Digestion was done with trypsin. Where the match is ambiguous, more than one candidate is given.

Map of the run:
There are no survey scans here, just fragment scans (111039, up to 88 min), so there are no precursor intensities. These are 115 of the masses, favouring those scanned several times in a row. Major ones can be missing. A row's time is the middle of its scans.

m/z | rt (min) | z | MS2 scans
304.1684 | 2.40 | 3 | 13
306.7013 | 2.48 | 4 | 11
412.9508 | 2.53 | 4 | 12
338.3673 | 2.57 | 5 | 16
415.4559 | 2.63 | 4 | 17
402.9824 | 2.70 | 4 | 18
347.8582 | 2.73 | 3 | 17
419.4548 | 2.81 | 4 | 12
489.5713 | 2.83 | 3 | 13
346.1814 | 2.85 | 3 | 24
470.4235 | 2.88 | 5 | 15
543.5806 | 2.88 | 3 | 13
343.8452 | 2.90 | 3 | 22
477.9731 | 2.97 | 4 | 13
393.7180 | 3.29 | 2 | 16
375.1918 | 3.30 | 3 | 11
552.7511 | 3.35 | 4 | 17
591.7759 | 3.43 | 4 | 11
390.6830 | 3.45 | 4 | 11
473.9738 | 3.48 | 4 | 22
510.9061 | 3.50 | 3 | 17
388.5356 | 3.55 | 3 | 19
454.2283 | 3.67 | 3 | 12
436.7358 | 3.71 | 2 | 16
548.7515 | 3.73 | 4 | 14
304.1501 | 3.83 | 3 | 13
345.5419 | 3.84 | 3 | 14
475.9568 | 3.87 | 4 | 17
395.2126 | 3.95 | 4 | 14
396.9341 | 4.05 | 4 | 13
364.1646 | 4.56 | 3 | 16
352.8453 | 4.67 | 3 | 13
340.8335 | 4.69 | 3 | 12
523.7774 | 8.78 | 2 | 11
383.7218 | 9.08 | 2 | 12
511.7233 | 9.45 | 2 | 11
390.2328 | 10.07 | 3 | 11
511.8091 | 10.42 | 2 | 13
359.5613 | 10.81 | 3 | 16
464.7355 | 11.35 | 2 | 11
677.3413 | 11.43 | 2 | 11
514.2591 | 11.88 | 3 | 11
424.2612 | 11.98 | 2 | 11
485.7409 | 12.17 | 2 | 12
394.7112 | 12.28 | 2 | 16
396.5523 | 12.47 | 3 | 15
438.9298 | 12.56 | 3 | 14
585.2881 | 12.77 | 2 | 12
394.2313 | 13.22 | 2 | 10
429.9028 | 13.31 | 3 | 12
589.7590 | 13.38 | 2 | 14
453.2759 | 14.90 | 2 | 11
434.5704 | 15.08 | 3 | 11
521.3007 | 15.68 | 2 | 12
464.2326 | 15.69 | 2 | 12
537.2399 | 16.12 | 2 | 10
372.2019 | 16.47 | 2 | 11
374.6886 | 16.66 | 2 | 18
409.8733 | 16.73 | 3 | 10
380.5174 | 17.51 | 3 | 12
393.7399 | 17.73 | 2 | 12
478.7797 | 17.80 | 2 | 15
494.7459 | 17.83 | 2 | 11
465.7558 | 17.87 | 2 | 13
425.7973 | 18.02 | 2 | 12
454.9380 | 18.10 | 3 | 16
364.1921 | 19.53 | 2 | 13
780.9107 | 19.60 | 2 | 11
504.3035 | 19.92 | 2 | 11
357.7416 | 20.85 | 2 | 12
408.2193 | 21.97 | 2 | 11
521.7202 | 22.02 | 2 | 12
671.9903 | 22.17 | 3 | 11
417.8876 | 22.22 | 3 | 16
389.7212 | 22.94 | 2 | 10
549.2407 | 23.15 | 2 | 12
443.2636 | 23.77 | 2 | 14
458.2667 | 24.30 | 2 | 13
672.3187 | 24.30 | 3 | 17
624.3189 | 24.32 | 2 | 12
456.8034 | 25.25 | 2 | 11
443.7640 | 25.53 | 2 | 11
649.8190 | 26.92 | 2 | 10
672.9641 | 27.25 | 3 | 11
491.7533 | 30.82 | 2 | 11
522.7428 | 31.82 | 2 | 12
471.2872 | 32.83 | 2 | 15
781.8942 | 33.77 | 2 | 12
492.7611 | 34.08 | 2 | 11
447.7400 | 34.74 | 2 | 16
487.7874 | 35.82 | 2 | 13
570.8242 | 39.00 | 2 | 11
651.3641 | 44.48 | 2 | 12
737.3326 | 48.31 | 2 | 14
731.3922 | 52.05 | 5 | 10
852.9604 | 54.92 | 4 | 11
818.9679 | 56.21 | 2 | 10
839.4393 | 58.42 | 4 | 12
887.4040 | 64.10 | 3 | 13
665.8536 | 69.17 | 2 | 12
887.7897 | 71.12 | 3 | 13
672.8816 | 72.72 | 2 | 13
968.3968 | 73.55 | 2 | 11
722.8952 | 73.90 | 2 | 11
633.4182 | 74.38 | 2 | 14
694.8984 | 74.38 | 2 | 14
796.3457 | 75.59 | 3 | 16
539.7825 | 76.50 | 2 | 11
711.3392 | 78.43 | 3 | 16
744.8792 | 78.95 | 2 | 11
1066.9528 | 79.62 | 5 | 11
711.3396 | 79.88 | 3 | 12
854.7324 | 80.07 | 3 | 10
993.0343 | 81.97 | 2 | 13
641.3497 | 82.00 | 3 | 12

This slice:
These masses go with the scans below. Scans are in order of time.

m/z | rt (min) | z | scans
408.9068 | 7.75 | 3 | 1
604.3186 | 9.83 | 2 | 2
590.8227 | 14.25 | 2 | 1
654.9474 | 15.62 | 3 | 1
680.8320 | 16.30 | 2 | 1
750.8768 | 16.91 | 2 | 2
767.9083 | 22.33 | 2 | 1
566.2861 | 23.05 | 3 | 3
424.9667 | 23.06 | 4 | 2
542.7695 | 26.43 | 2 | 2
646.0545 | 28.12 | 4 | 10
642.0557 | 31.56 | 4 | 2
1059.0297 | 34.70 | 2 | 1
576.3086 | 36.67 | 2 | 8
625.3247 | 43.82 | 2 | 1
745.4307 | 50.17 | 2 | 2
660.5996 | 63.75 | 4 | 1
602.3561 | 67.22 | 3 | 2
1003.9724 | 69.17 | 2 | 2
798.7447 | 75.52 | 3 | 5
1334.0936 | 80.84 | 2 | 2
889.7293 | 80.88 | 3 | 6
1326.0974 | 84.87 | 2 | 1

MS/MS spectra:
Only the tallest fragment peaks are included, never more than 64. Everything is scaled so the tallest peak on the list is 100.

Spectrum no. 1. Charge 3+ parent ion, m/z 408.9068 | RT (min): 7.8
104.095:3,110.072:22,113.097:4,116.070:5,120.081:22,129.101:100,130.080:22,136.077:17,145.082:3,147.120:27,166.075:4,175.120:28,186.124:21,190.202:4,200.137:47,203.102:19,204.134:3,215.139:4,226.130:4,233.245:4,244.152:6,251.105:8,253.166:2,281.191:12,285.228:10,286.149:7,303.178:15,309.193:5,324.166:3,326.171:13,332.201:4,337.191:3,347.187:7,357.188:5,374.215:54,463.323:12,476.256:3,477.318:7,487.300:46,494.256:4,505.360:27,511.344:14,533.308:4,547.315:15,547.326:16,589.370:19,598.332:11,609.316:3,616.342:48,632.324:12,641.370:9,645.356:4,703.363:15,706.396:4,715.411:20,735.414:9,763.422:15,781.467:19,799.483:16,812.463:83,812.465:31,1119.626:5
What each peak is:
ion	m/z
y1	175.120
y2	303.178
y3	374.215
y4	487.300
y4²⁺	244.152
y5	616.342
y6	715.411
y7	812.463
y2-NH3	286.149
y3-NH3	357.188
y5-H2O	598.332
y10-NH3²⁺	547.326
a2	200.137
internal PVE	326.171
Proposed peptide: NLGKPVELAQR, 0.99

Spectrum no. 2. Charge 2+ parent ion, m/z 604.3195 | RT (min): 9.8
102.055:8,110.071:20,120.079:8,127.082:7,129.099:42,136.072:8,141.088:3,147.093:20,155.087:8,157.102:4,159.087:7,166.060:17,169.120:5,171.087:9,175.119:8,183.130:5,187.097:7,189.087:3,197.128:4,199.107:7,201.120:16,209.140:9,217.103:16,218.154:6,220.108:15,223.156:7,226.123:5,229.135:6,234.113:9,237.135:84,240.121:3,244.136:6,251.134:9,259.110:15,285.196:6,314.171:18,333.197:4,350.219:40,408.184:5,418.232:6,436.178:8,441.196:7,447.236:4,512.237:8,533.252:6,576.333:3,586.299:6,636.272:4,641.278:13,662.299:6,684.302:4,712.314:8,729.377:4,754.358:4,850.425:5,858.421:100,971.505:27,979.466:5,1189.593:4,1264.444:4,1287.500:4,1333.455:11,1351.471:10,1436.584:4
What each peak is:
ion	m/z
y4	418.232
y5	533.252
y6	662.299
y8	858.421
y9	971.505
b2	237.135
b3	350.219
a2	209.140
internal PV	197.128
internal PVED	441.196
internal PVEDA	512.237
internal PVEDAE	641.278
imm E	102.055
imm H	110.071
Proposed peptide: VHIPVEDAEAK, 0.99

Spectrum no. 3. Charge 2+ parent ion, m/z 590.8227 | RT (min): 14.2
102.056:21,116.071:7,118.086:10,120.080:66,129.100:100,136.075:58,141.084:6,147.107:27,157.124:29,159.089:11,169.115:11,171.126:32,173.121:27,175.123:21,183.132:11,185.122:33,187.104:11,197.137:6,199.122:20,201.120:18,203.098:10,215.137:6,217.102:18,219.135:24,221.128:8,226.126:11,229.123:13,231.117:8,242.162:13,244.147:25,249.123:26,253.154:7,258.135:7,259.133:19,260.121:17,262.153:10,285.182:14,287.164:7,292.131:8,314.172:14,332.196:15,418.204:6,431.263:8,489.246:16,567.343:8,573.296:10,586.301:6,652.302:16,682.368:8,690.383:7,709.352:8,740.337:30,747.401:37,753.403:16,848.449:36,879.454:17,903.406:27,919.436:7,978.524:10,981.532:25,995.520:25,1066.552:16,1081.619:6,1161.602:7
What each peak is:
ion	m/z
y4	431.263
y7	690.383
y8	747.401
y10	995.520
y11	1066.552
b3	332.196
b9	848.449
imm F	120.080
Proposed peptide: IAFTGSTAVGQK picked at isotope +1, 0.99

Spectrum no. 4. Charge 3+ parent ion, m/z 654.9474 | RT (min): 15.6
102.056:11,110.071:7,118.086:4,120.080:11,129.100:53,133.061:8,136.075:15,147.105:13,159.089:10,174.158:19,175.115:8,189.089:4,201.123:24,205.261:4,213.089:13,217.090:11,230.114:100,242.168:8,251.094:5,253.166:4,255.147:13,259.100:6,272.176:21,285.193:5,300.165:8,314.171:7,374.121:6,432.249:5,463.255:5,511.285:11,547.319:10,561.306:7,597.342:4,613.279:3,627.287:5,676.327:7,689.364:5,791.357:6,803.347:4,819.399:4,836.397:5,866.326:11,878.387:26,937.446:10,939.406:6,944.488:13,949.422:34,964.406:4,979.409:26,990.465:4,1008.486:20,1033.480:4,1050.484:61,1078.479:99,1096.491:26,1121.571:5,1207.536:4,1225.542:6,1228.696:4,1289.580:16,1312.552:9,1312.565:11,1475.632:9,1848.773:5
What each peak is:
ion	m/z
y1	175.115
y3	432.249
y4	561.306
y5	676.327
y6	791.357
y7	878.387
y8	949.422
y9	1096.491
y10	1225.542
y10²⁺	613.279
y11	1312.565
y12	1475.632
y15	1848.773
b7	866.326
y9-H2O	1078.479
y10-H2O	1207.536
a2	201.123
internal DEE	374.121
imm E	102.056
imm F	120.080
imm Y	136.075
Proposed peptide: LDEEYSEFASDDEKER picked at isotope +1, 0.99

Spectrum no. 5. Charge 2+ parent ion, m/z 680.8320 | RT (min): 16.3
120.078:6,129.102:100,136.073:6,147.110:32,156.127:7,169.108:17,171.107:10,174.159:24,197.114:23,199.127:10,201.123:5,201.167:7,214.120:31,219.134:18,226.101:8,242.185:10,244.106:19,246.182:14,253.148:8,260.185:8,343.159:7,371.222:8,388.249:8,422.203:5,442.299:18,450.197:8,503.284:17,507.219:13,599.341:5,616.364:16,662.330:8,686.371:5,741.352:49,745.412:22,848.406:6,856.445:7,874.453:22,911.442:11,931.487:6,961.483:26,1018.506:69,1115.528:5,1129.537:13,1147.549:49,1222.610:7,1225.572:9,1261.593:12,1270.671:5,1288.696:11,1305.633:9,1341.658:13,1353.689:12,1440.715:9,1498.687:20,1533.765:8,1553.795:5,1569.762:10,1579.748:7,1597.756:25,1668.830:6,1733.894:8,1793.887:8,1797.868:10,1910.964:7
What each peak is:
ion	m/z
y1	147.110
y3	388.249
y4	503.284
y5	616.364
y6	745.412
y7	874.453
y8	961.483
y9	1018.506
y10	1147.549
y11	1261.593
b2	214.120
b3	343.159
y1-H2O	129.102
y2-H2O	242.185
y3-NH3	371.222
y5-NH3	599.341
y7-H2O	856.445
y10-H2O	1129.537
Proposed peptide: VNEGSEELDQLK, 0.99

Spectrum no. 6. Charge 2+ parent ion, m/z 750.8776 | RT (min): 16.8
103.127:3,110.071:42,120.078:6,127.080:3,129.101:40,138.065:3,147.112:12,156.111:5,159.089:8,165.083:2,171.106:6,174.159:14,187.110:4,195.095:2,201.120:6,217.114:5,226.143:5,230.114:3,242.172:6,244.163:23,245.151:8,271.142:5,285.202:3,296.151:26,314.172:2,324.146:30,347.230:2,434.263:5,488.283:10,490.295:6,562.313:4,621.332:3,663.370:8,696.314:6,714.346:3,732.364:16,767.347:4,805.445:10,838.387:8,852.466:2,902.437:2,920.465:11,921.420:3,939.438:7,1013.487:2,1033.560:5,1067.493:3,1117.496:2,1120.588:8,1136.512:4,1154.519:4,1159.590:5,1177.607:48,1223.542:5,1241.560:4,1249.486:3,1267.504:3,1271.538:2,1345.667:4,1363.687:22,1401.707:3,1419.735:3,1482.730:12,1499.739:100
What each peak is:
ion	m/z
y1	147.112
y3	347.230
y4	434.263
y5	562.313
y6	663.370
y8	805.445
y9	920.465
y10	1033.560
y11	1120.588
y12	1177.607
y13	1363.687
b2	324.146
b6	696.314
b7	767.347
b8	838.387
b9	939.438
b10	1067.493
b11	1154.519
b12	1241.560
y1-H2O	129.101
y12-H2O	1159.590
y13-H2O	1345.667
b9-H2O	921.420
b11-H2O	1136.512
b12-H2O	1223.542
a2	296.151
internal TQ	230.114
imm H	110.071
imm W	159.089
Proposed peptide: HWGSLDAATQSSIK, 0.99

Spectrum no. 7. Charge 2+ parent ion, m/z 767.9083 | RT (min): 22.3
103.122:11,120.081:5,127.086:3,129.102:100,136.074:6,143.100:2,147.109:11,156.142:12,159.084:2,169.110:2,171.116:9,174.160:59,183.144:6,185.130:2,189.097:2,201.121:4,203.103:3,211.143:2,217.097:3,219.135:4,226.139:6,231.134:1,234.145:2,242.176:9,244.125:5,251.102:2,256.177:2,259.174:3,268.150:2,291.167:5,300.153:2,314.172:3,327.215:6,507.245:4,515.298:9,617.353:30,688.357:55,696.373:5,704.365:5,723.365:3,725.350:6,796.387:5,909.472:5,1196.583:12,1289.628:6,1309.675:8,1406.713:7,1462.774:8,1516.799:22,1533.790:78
What each peak is:
ion	m/z
y2	234.145
y3	291.167
y5	507.245
y7	725.350
y8	796.387
y9	909.472
y12	1196.583
y13	1309.675
y14	1406.713
y1-H2O	129.102
imm F	120.081
Proposed peptide: KPLGTELAFASEGSK, 0.90

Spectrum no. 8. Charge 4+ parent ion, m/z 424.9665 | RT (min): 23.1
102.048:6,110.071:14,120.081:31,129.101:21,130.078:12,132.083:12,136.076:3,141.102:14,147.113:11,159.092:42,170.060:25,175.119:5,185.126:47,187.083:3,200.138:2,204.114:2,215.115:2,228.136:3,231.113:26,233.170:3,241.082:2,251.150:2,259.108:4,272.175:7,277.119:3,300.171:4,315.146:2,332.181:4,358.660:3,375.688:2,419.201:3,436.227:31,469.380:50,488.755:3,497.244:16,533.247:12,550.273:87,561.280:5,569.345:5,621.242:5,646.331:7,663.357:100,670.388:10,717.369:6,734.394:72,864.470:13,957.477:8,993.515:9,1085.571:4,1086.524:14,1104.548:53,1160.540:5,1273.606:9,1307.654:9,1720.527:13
What each peak is:
ion	m/z
y1	147.113
y5	569.345
y6	670.388
y8	864.470
y9	993.515
y11	1307.654
b2	277.119
y1-H2O	129.101
y10-NH3	1104.548
b2-H2O	259.108
imm H	110.071
imm F	120.081
imm W	159.092
Proposed peptide: EFLWQEGHTAHLTK, 0.99

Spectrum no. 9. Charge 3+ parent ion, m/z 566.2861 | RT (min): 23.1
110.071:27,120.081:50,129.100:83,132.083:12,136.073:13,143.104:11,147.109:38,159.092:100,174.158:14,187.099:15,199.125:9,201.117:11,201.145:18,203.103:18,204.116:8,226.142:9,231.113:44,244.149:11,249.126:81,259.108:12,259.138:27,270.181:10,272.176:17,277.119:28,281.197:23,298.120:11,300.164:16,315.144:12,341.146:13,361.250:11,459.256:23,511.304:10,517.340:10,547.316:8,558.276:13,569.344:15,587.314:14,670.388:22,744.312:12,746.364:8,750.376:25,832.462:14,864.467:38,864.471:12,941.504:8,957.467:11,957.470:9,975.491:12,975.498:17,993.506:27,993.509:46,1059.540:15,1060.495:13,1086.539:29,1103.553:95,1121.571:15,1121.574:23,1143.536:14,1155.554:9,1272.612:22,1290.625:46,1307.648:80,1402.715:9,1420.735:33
The same neutral mass as scan 8, in a different charge state and at about the same time. Shared peaks include scan 8's b2, y5, y6, y8, y9 and y11.
What each peak is:
ion	m/z
y3	361.250
y5	569.344
y6	670.388
y8	864.467
y9	993.509
y10	1121.571
y11	1307.648
y12	1420.735
b2	277.119
y9-H2O	975.498
y10-H2O	1103.553
y11-NH3	1290.625
y12-H2O	1402.715
b2-H2O	259.108
b4-H2O	558.276
a2	249.126
internal WQ	315.144
imm H	110.071
imm F	120.081
imm W	159.092
Proposed peptide: EFLWQEGHTAHLTK, 0.99

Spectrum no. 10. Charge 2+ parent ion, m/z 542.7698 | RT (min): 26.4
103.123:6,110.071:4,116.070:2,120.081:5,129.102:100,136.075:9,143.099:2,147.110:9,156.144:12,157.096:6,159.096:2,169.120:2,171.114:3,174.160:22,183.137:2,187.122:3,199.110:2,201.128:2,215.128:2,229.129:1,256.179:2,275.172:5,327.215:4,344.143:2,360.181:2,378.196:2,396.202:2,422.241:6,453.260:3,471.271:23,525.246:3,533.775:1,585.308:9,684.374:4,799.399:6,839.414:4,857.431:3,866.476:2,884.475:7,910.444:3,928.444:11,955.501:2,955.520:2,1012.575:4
What each peak is:
ion	m/z
y3	275.172
y4	422.241
y5	585.308
y6	684.374
y7	799.399
y8	928.444
b2	157.096
a2	129.102
imm F	120.081
imm Y	136.075
Proposed peptide: GVEDVYFGAK, 0.99

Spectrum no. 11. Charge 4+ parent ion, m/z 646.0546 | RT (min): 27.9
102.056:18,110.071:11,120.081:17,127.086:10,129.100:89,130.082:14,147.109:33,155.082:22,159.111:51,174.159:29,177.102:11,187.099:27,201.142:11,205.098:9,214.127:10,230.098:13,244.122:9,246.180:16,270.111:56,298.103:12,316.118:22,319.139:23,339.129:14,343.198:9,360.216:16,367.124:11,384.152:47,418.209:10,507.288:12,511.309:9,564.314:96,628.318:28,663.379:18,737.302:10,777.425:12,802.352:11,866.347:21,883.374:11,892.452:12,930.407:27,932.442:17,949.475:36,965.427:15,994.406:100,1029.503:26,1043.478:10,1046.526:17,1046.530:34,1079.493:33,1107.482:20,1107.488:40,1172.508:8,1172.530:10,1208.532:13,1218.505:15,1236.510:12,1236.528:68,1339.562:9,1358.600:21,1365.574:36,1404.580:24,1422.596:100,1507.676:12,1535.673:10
What each peak is:
ion	m/z
y2	246.180
y4	507.288
y5	564.314
y6	663.379
y7	777.425
y8	892.452
y9	949.475
y10	1046.526
b6	737.302
b7	866.347
b8	994.406
b9	1107.488
b10	1236.528
b11	1365.574
b12	1422.596
b13	1535.673
y3-NH3	343.198
y9-NH3	932.442
y10-NH3	1029.503
b7-CH4SO	802.352
b8-CH4SO	930.407
b10-CH4SO	1172.530
b12-CH4SO	1358.600
b12-H2O	1404.580
a2	159.111
a9	1079.493
a10	1208.532
a13	1507.676
internal PG-CO	127.086
internal PG	155.082
internal GF-CO	177.102
internal GF	205.098
internal PGD	270.111
internal GFN	319.139
internal PGDN	384.152
internal NVGF	418.209
imm E	102.056
imm H	110.071
imm F	120.081
Proposed peptide: SVEM[+15.9949]HHEQLEEGLPGDNVGFNVK, 0.99

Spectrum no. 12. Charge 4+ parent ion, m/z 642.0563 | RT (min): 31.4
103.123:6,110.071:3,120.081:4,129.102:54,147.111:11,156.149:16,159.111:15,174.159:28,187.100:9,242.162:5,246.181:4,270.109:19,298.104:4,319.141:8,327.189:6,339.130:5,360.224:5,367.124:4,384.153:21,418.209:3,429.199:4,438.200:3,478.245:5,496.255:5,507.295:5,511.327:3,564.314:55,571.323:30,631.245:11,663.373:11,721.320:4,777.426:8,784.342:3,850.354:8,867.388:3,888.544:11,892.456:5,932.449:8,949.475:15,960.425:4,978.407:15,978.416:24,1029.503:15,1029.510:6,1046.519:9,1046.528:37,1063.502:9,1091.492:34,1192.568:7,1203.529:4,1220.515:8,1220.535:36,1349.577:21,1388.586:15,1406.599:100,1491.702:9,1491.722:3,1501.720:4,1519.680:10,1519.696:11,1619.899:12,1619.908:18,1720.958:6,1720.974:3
Compared with scan 11, this peptide measures about 15.99 Da lighter. Recurring here: that scan's y2, y4, y5, y7, y8, y9 and y10. Moved by the same mass: that scan's b7 to 850.354, b8 to 978.407, b9 to 1091.492, b10 to 1220.535, b11 to 1349.577.
What each peak is:
ion	m/z
y1	147.111
y2	246.181
y3	360.224
y4	507.295
y5	564.314
y7	777.426
y8	892.456
y9	949.475
y10	1046.528
b7	850.354
b8	978.407
b9	1091.492
b10	1220.535
b11	1349.577
b12	1406.599
b13	1519.680
y1-H2O	129.102
y9-NH3	932.449
y10-NH3	1029.503
b12-H2O	1388.586
a2	159.111
a9	1063.502
internal PGD	270.109
internal GFN	319.141
internal PGDN	384.153
internal NVGF	418.209
internal LEEG	429.199
imm H	110.071
imm F	120.081
Proposed peptide: SVEMHHEQLEEGLPGDNVGFNVK, 0.99

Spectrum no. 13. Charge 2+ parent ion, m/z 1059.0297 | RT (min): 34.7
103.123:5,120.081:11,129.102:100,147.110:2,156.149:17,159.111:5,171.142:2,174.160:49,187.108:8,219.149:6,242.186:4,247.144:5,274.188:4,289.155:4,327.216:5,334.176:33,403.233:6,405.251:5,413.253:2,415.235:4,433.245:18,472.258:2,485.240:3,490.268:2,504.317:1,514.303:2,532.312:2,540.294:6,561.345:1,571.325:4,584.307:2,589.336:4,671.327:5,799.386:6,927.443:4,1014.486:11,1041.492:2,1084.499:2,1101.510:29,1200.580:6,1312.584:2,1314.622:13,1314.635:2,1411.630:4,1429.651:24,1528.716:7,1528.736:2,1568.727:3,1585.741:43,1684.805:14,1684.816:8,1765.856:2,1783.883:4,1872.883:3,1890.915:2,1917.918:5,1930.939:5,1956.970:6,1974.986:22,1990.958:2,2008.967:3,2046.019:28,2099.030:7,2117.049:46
What each peak is:
ion	m/z
y2	274.188
y3	403.233
y4	540.294
y5	671.327
y6	799.386
y7	927.443
y8	1014.486
y9	1101.510
y10	1200.580
y11	1314.622
y12	1429.651
y13	1528.716
y14	1585.741
y15	1684.805
y16	1783.883
y17	1930.939
b2	187.108
b3	334.176
b4	433.245
b5	532.312
b6	589.336
y12-H2O	1411.630
y14-NH3	1568.727
y16-H2O	1765.856
b4-H2O	415.235
b5-H2O	514.303
b6-H2O	571.325
a2	159.111
a4	405.251
a5	504.317
parent	2117.049
internal VF-CO	219.149
internal VF	247.144
imm F	120.081
Proposed peptide: SVFVVGVDNVSSQQMHEVR, 0.99

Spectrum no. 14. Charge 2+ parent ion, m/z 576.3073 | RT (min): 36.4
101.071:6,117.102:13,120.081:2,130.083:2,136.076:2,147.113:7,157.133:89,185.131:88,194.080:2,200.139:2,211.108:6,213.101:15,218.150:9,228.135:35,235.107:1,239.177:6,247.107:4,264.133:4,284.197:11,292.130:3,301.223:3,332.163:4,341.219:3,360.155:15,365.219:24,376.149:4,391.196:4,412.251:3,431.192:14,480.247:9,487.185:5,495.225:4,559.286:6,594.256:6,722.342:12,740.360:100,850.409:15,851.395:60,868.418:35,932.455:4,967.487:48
What each peak is:
ion	m/z
y1	147.113
y2	218.150
y3	365.219
y4	480.247
y6	740.360
y7	868.418
y8	967.487
b2	185.131
b3	284.197
b4	412.251
y2-H2O	200.139
y5-H2O	559.286
y7-H2O	850.409
y7-NH3	851.395
a2	157.133
internal VQ	228.135
internal QY-CO	264.133
internal QY	292.130
internal LVQ	341.219
internal PDF	360.155
internal YPD	376.149
internal VQY	391.196
internal PDFA	431.192
imm Q	101.071
imm F	120.081
imm Y	136.076
Proposed peptide: ALVQYPDFAK, 0.99

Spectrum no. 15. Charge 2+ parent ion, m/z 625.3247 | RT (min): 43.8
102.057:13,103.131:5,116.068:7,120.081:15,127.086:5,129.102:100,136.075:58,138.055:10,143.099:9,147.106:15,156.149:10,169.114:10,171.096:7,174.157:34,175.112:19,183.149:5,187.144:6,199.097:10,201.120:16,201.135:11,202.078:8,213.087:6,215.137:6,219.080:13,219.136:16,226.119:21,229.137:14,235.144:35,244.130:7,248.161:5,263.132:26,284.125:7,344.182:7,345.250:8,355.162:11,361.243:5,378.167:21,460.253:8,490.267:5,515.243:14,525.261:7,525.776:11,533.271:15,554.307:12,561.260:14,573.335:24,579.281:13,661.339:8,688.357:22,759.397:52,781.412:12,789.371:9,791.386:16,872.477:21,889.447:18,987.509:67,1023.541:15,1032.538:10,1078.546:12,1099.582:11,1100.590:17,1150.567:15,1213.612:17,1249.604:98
What each peak is:
ion	m/z
y4	460.253
y5	573.335
y6	688.357
y7	759.397
y8	872.477
y9	987.509
y10	1150.567
b3	378.167
a2	235.144
imm Y	136.075
Proposed peptide: VYDIADIGIDR, 0.99

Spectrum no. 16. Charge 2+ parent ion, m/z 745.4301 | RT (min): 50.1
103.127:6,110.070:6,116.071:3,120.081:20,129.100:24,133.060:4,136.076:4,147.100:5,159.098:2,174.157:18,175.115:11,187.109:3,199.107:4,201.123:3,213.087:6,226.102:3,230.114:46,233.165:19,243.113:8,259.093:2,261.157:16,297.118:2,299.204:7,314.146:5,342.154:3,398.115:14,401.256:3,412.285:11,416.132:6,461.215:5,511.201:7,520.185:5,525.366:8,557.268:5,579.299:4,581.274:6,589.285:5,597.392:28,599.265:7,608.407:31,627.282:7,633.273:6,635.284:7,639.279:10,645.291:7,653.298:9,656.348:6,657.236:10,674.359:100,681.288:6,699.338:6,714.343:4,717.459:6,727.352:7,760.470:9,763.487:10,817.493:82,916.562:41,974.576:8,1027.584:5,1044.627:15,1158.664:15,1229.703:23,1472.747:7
What each peak is:
ion	m/z
y6	760.470
y7	817.493
y8	916.562
y9	1044.627
y10	1158.664
y11	1229.703
b2	261.157
y9-NH3	1027.584
b5-NH3	557.268
b6-NH3	656.348
a2	233.165
internal ANQ	314.146
internal FANQ	461.215
imm F	120.081
imm Y	136.076
Proposed peptide: IFANQVGYPVLIR, 0.99

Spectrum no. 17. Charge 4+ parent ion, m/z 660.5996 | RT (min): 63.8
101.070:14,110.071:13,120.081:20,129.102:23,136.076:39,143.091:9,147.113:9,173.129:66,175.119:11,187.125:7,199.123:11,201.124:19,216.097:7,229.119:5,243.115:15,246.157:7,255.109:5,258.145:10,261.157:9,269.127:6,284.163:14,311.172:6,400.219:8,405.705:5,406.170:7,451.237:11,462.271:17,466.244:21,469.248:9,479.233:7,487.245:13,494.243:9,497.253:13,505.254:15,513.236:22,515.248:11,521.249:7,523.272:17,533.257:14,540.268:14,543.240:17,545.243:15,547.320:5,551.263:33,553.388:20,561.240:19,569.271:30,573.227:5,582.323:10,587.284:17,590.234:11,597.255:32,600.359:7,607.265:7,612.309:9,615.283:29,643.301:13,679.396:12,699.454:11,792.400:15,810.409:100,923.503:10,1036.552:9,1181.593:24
What each peak is:
ion	m/z
y1	147.113
y2	261.157
y4	513.236
y5	612.309
y7	810.409
y7²⁺	405.705
y11	1181.593
b2	201.124
b3	258.145
b6	487.245
y1-H2O	129.102
y7-H2O	792.400
y9-NH3²⁺	497.253
b4-H2O	311.172
b7-H2O	582.323
a2	173.129
internal GAS	216.097
internal YNQ	406.170
imm Q	101.070
imm H	110.071
imm Y	136.076
Proposed peptide: SLGASALLQVYNQIGNTVPTVHDNK, 0.90

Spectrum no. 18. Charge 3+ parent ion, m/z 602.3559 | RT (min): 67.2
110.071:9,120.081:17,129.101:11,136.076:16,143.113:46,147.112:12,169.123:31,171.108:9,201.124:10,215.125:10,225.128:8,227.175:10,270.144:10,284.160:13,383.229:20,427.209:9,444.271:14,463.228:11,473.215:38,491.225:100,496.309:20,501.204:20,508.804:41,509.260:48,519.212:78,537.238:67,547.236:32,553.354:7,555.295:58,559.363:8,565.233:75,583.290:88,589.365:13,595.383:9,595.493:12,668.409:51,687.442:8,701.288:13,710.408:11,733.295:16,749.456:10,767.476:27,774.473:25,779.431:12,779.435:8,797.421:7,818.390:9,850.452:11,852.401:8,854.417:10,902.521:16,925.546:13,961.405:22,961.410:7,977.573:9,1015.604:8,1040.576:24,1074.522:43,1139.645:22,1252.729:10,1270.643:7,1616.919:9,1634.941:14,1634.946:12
What each peak is:
ion	m/z
y1	147.112
y6	668.409
y7	767.476
y9	925.546
y10	1040.576
y11	1139.645
y12	1252.729
y16	1634.946
y1-H2O	129.101
y16-H2O	1616.919
imm H	110.071
Proposed peptide: GIPATLIVDSAVGTIIHK, 0.90

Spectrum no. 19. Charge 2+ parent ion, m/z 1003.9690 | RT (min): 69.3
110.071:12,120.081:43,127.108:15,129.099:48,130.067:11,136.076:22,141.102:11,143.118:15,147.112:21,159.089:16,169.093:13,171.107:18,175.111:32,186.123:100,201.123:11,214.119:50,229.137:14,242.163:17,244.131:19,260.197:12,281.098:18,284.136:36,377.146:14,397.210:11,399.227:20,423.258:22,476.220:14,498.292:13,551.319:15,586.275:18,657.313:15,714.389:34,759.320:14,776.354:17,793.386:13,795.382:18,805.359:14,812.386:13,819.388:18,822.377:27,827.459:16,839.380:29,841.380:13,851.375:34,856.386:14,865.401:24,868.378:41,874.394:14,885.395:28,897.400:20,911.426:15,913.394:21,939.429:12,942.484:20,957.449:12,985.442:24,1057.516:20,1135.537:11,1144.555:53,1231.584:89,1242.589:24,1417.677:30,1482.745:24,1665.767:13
What each peak is:
ion	m/z
y1	147.112
y2	260.197
y3	423.258
y4	551.319
y5	714.389
y6	827.459
y7	942.484
y8	1057.516
y9	1144.555
y10	1231.584
y11	1417.677
y14²⁺	897.400
b2	214.119
b4	476.220
b6-NH3	759.320
a2	186.123
internal FDN	377.146
imm F	120.081
imm Y	136.076
imm W	159.089
Proposed peptide: NVFDNWSSDDIYQYLK, 0.90

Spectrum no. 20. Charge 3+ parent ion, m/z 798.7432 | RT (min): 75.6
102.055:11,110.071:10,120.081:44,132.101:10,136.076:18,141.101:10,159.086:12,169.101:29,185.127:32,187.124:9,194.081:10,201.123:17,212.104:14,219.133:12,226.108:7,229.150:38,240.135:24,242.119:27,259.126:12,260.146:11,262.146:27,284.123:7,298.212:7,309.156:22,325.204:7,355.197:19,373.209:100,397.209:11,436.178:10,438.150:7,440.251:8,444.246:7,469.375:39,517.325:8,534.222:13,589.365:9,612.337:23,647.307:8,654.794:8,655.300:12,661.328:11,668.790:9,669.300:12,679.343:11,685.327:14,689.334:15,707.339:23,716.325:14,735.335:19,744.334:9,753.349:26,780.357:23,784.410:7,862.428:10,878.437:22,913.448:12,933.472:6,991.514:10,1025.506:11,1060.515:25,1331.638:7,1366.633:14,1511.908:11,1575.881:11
What each peak is:
ion	m/z
y1	132.101
y2	219.133
y4	373.209
y5	444.246
y7	612.337
b2	185.127
b3	298.212
b9	862.428
b10	1025.506
y2-H2O	201.123
y4-H2O	355.197
b14-H2O	1366.633
internal PAA	240.135
imm F	120.081
imm Y	136.076
Proposed peptide: AIISGSADFYSNTGALTLPAAPGSL, 0.90

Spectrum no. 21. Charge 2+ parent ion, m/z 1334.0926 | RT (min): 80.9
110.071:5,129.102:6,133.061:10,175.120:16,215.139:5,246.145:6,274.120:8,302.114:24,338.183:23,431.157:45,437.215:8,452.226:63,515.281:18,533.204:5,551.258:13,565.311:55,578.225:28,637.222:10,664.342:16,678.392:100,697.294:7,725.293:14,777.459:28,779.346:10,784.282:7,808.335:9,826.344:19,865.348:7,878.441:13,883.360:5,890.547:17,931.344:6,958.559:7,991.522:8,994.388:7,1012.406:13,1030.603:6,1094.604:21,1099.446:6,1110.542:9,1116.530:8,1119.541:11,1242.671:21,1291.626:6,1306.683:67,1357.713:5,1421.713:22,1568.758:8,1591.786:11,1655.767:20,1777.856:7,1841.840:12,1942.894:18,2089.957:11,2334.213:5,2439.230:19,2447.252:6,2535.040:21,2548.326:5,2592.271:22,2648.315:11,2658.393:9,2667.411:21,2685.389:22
What each peak is:
ion	m/z
y1	175.120
y2	338.183
y3	452.226
y4	565.311
y5	678.392
y6	777.459
y7	890.547
y9	1094.604
y11	1306.683
y12	1421.713
y13	1568.758
y14	1655.767
y16	1841.840
y17	1942.894
y18	2089.957
b2	302.114
b3	431.157
b4	578.225
b5	725.293
b6	826.344
b7	883.360
b8	1012.406
b9	1099.446
y9-CH4SO	1030.603
y12-CH4SO	1357.713
y14-CH4SO	1591.786
y16-CH4SO	1777.856
b6-H2O	808.335
b7-H2O	865.348
b8-H2O	994.388
a2	274.120
Proposed peptide: DWEFFTGESM[+15.9949]DPDGM[+15.9949]LVLLNYR, 0.99

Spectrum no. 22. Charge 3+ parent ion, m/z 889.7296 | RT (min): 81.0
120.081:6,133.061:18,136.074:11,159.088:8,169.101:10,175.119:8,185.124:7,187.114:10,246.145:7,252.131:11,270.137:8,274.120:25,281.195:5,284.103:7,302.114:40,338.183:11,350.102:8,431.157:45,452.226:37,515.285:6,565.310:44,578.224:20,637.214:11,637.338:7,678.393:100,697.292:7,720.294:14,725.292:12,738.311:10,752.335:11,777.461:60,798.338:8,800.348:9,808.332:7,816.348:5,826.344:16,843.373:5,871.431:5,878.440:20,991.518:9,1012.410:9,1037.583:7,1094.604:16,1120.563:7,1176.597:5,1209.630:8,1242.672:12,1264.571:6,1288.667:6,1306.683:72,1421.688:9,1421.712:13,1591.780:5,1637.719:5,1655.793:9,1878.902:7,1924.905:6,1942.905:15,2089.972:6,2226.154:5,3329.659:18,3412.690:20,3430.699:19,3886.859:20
Same neutral mass as scan 21, at another charge and at about the same time. The peaks in common include that scan's y5, y6, y9, y11, y12, y14, y17 and y18.
What each peak is:
ion	m/z
y1	175.119
y2	338.183
y3	452.226
y4	565.310
y5	678.393
y6	777.461
y8	1037.583
y9	1094.604
y10	1209.630
y11	1306.683
y12	1421.712
y14	1655.793
y17	1942.905
y18	2089.972
b2	302.114
b3	431.157
b4	578.224
b5	725.292
b6	826.344
b8	1012.410
y11-H2O	1288.667
y14-CH4SO	1591.780
y17-CH4SO	1878.902
b2-H2O	284.103
b6-H2O	808.332
a2	274.120
internal SM[+15.9949]D	350.102
imm F	120.081
imm Y	136.074
Proposed peptide: DWEFFTGESM[+15.9949]DPDGM[+15.9949]LVLLNYR, 0.99

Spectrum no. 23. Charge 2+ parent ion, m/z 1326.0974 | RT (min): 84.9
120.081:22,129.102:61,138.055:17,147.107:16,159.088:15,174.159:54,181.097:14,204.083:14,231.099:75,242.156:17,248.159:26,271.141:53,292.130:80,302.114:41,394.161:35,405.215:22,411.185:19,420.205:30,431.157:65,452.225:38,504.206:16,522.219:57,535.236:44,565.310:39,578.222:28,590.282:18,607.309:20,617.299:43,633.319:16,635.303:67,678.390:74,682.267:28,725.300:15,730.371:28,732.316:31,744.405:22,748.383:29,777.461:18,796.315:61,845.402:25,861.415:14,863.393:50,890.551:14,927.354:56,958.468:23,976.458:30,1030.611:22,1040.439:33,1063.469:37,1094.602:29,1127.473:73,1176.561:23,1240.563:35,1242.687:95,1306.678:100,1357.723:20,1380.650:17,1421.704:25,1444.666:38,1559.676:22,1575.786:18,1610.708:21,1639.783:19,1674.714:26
Compared with scan 22, the neutral mass is about 15.99 Da lighter. Recurring here: that scan's b5, y3, y4, y5, y6, y9, y11 and y12. Shifted by that mass: that scan's y14 to 1639.783.
What each peak is:
ion	m/z
y3	452.225
y4	565.310
y5	678.390
y6	777.461
y7	890.551
y9	1094.602
y11	1306.678
y12	1421.704
y14	1639.783
b2	302.114
b3	431.157
b4	578.222
b5	725.300
y9-CH4SO	1030.611
y11-CH4SO	1242.687
y14-CH4SO	1575.786
imm F	120.081
Proposed peptide: DWEFFTGESMDPDGM[+15.9949]LVLLNYR, 0.99
Likely interfering peptide: TEYQLLDIDDGFLSLMNM[+15.9949]DGDTK (2+, m/z 1325.60): b2 231.099, y2 248.159, b3 394.161, b4 522.219, y5 535.236, b5 635.303, y6 682.267, b6 748.383, y7 796.315, y8 927.354, y9 1040.439, y10 1127.473, y11 1240.563, y14 1559.676

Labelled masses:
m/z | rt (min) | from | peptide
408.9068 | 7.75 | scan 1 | NLGKPVELAQR
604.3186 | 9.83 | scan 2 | VHIPVEDAEAK
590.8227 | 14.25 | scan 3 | IAFTGSTAVGQK picked at isotope +1
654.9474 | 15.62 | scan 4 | LDEEYSEFASDDEKER picked at isotope +1
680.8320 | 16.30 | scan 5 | VNEGSEELDQLK
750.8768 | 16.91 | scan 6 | HWGSLDAATQSSIK
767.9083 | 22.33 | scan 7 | KPLGTELAFASEGSK
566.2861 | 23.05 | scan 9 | EFLWQEGHTAHLTK
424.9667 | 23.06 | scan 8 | EFLWQEGHTAHLTK
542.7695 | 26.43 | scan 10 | GVEDVYFGAK
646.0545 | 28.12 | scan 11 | SVEM[+15.9949]HHEQLEEGLPGDNVGFNVK
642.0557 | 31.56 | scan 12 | SVEMHHEQLEEGLPGDNVGFNVK
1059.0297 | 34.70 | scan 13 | SVFVVGVDNVSSQQMHEVR
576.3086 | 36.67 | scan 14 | ALVQYPDFAK
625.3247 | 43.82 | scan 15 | VYDIADIGIDR
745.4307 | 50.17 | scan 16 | IFANQVGYPVLIR
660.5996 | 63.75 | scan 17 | SLGASALLQVYNQIGNTVPTVHDNK
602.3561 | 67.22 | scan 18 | GIPATLIVDSAVGTIIHK
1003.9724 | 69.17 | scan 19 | NVFDNWSSDDIYQYLK
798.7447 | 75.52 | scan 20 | AIISGSADFYSNTGALTLPAAPGSL
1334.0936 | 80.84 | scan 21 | DWEFFTGESM[+15.9949]DPDGM[+15.9949]LVLLNYR
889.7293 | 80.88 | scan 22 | DWEFFTGESM[+15.9949]DPDGM[+15.9949]LVLLNYR
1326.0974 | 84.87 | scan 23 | DWEFFTGESMDPDGM[+15.9949]LVLLNYR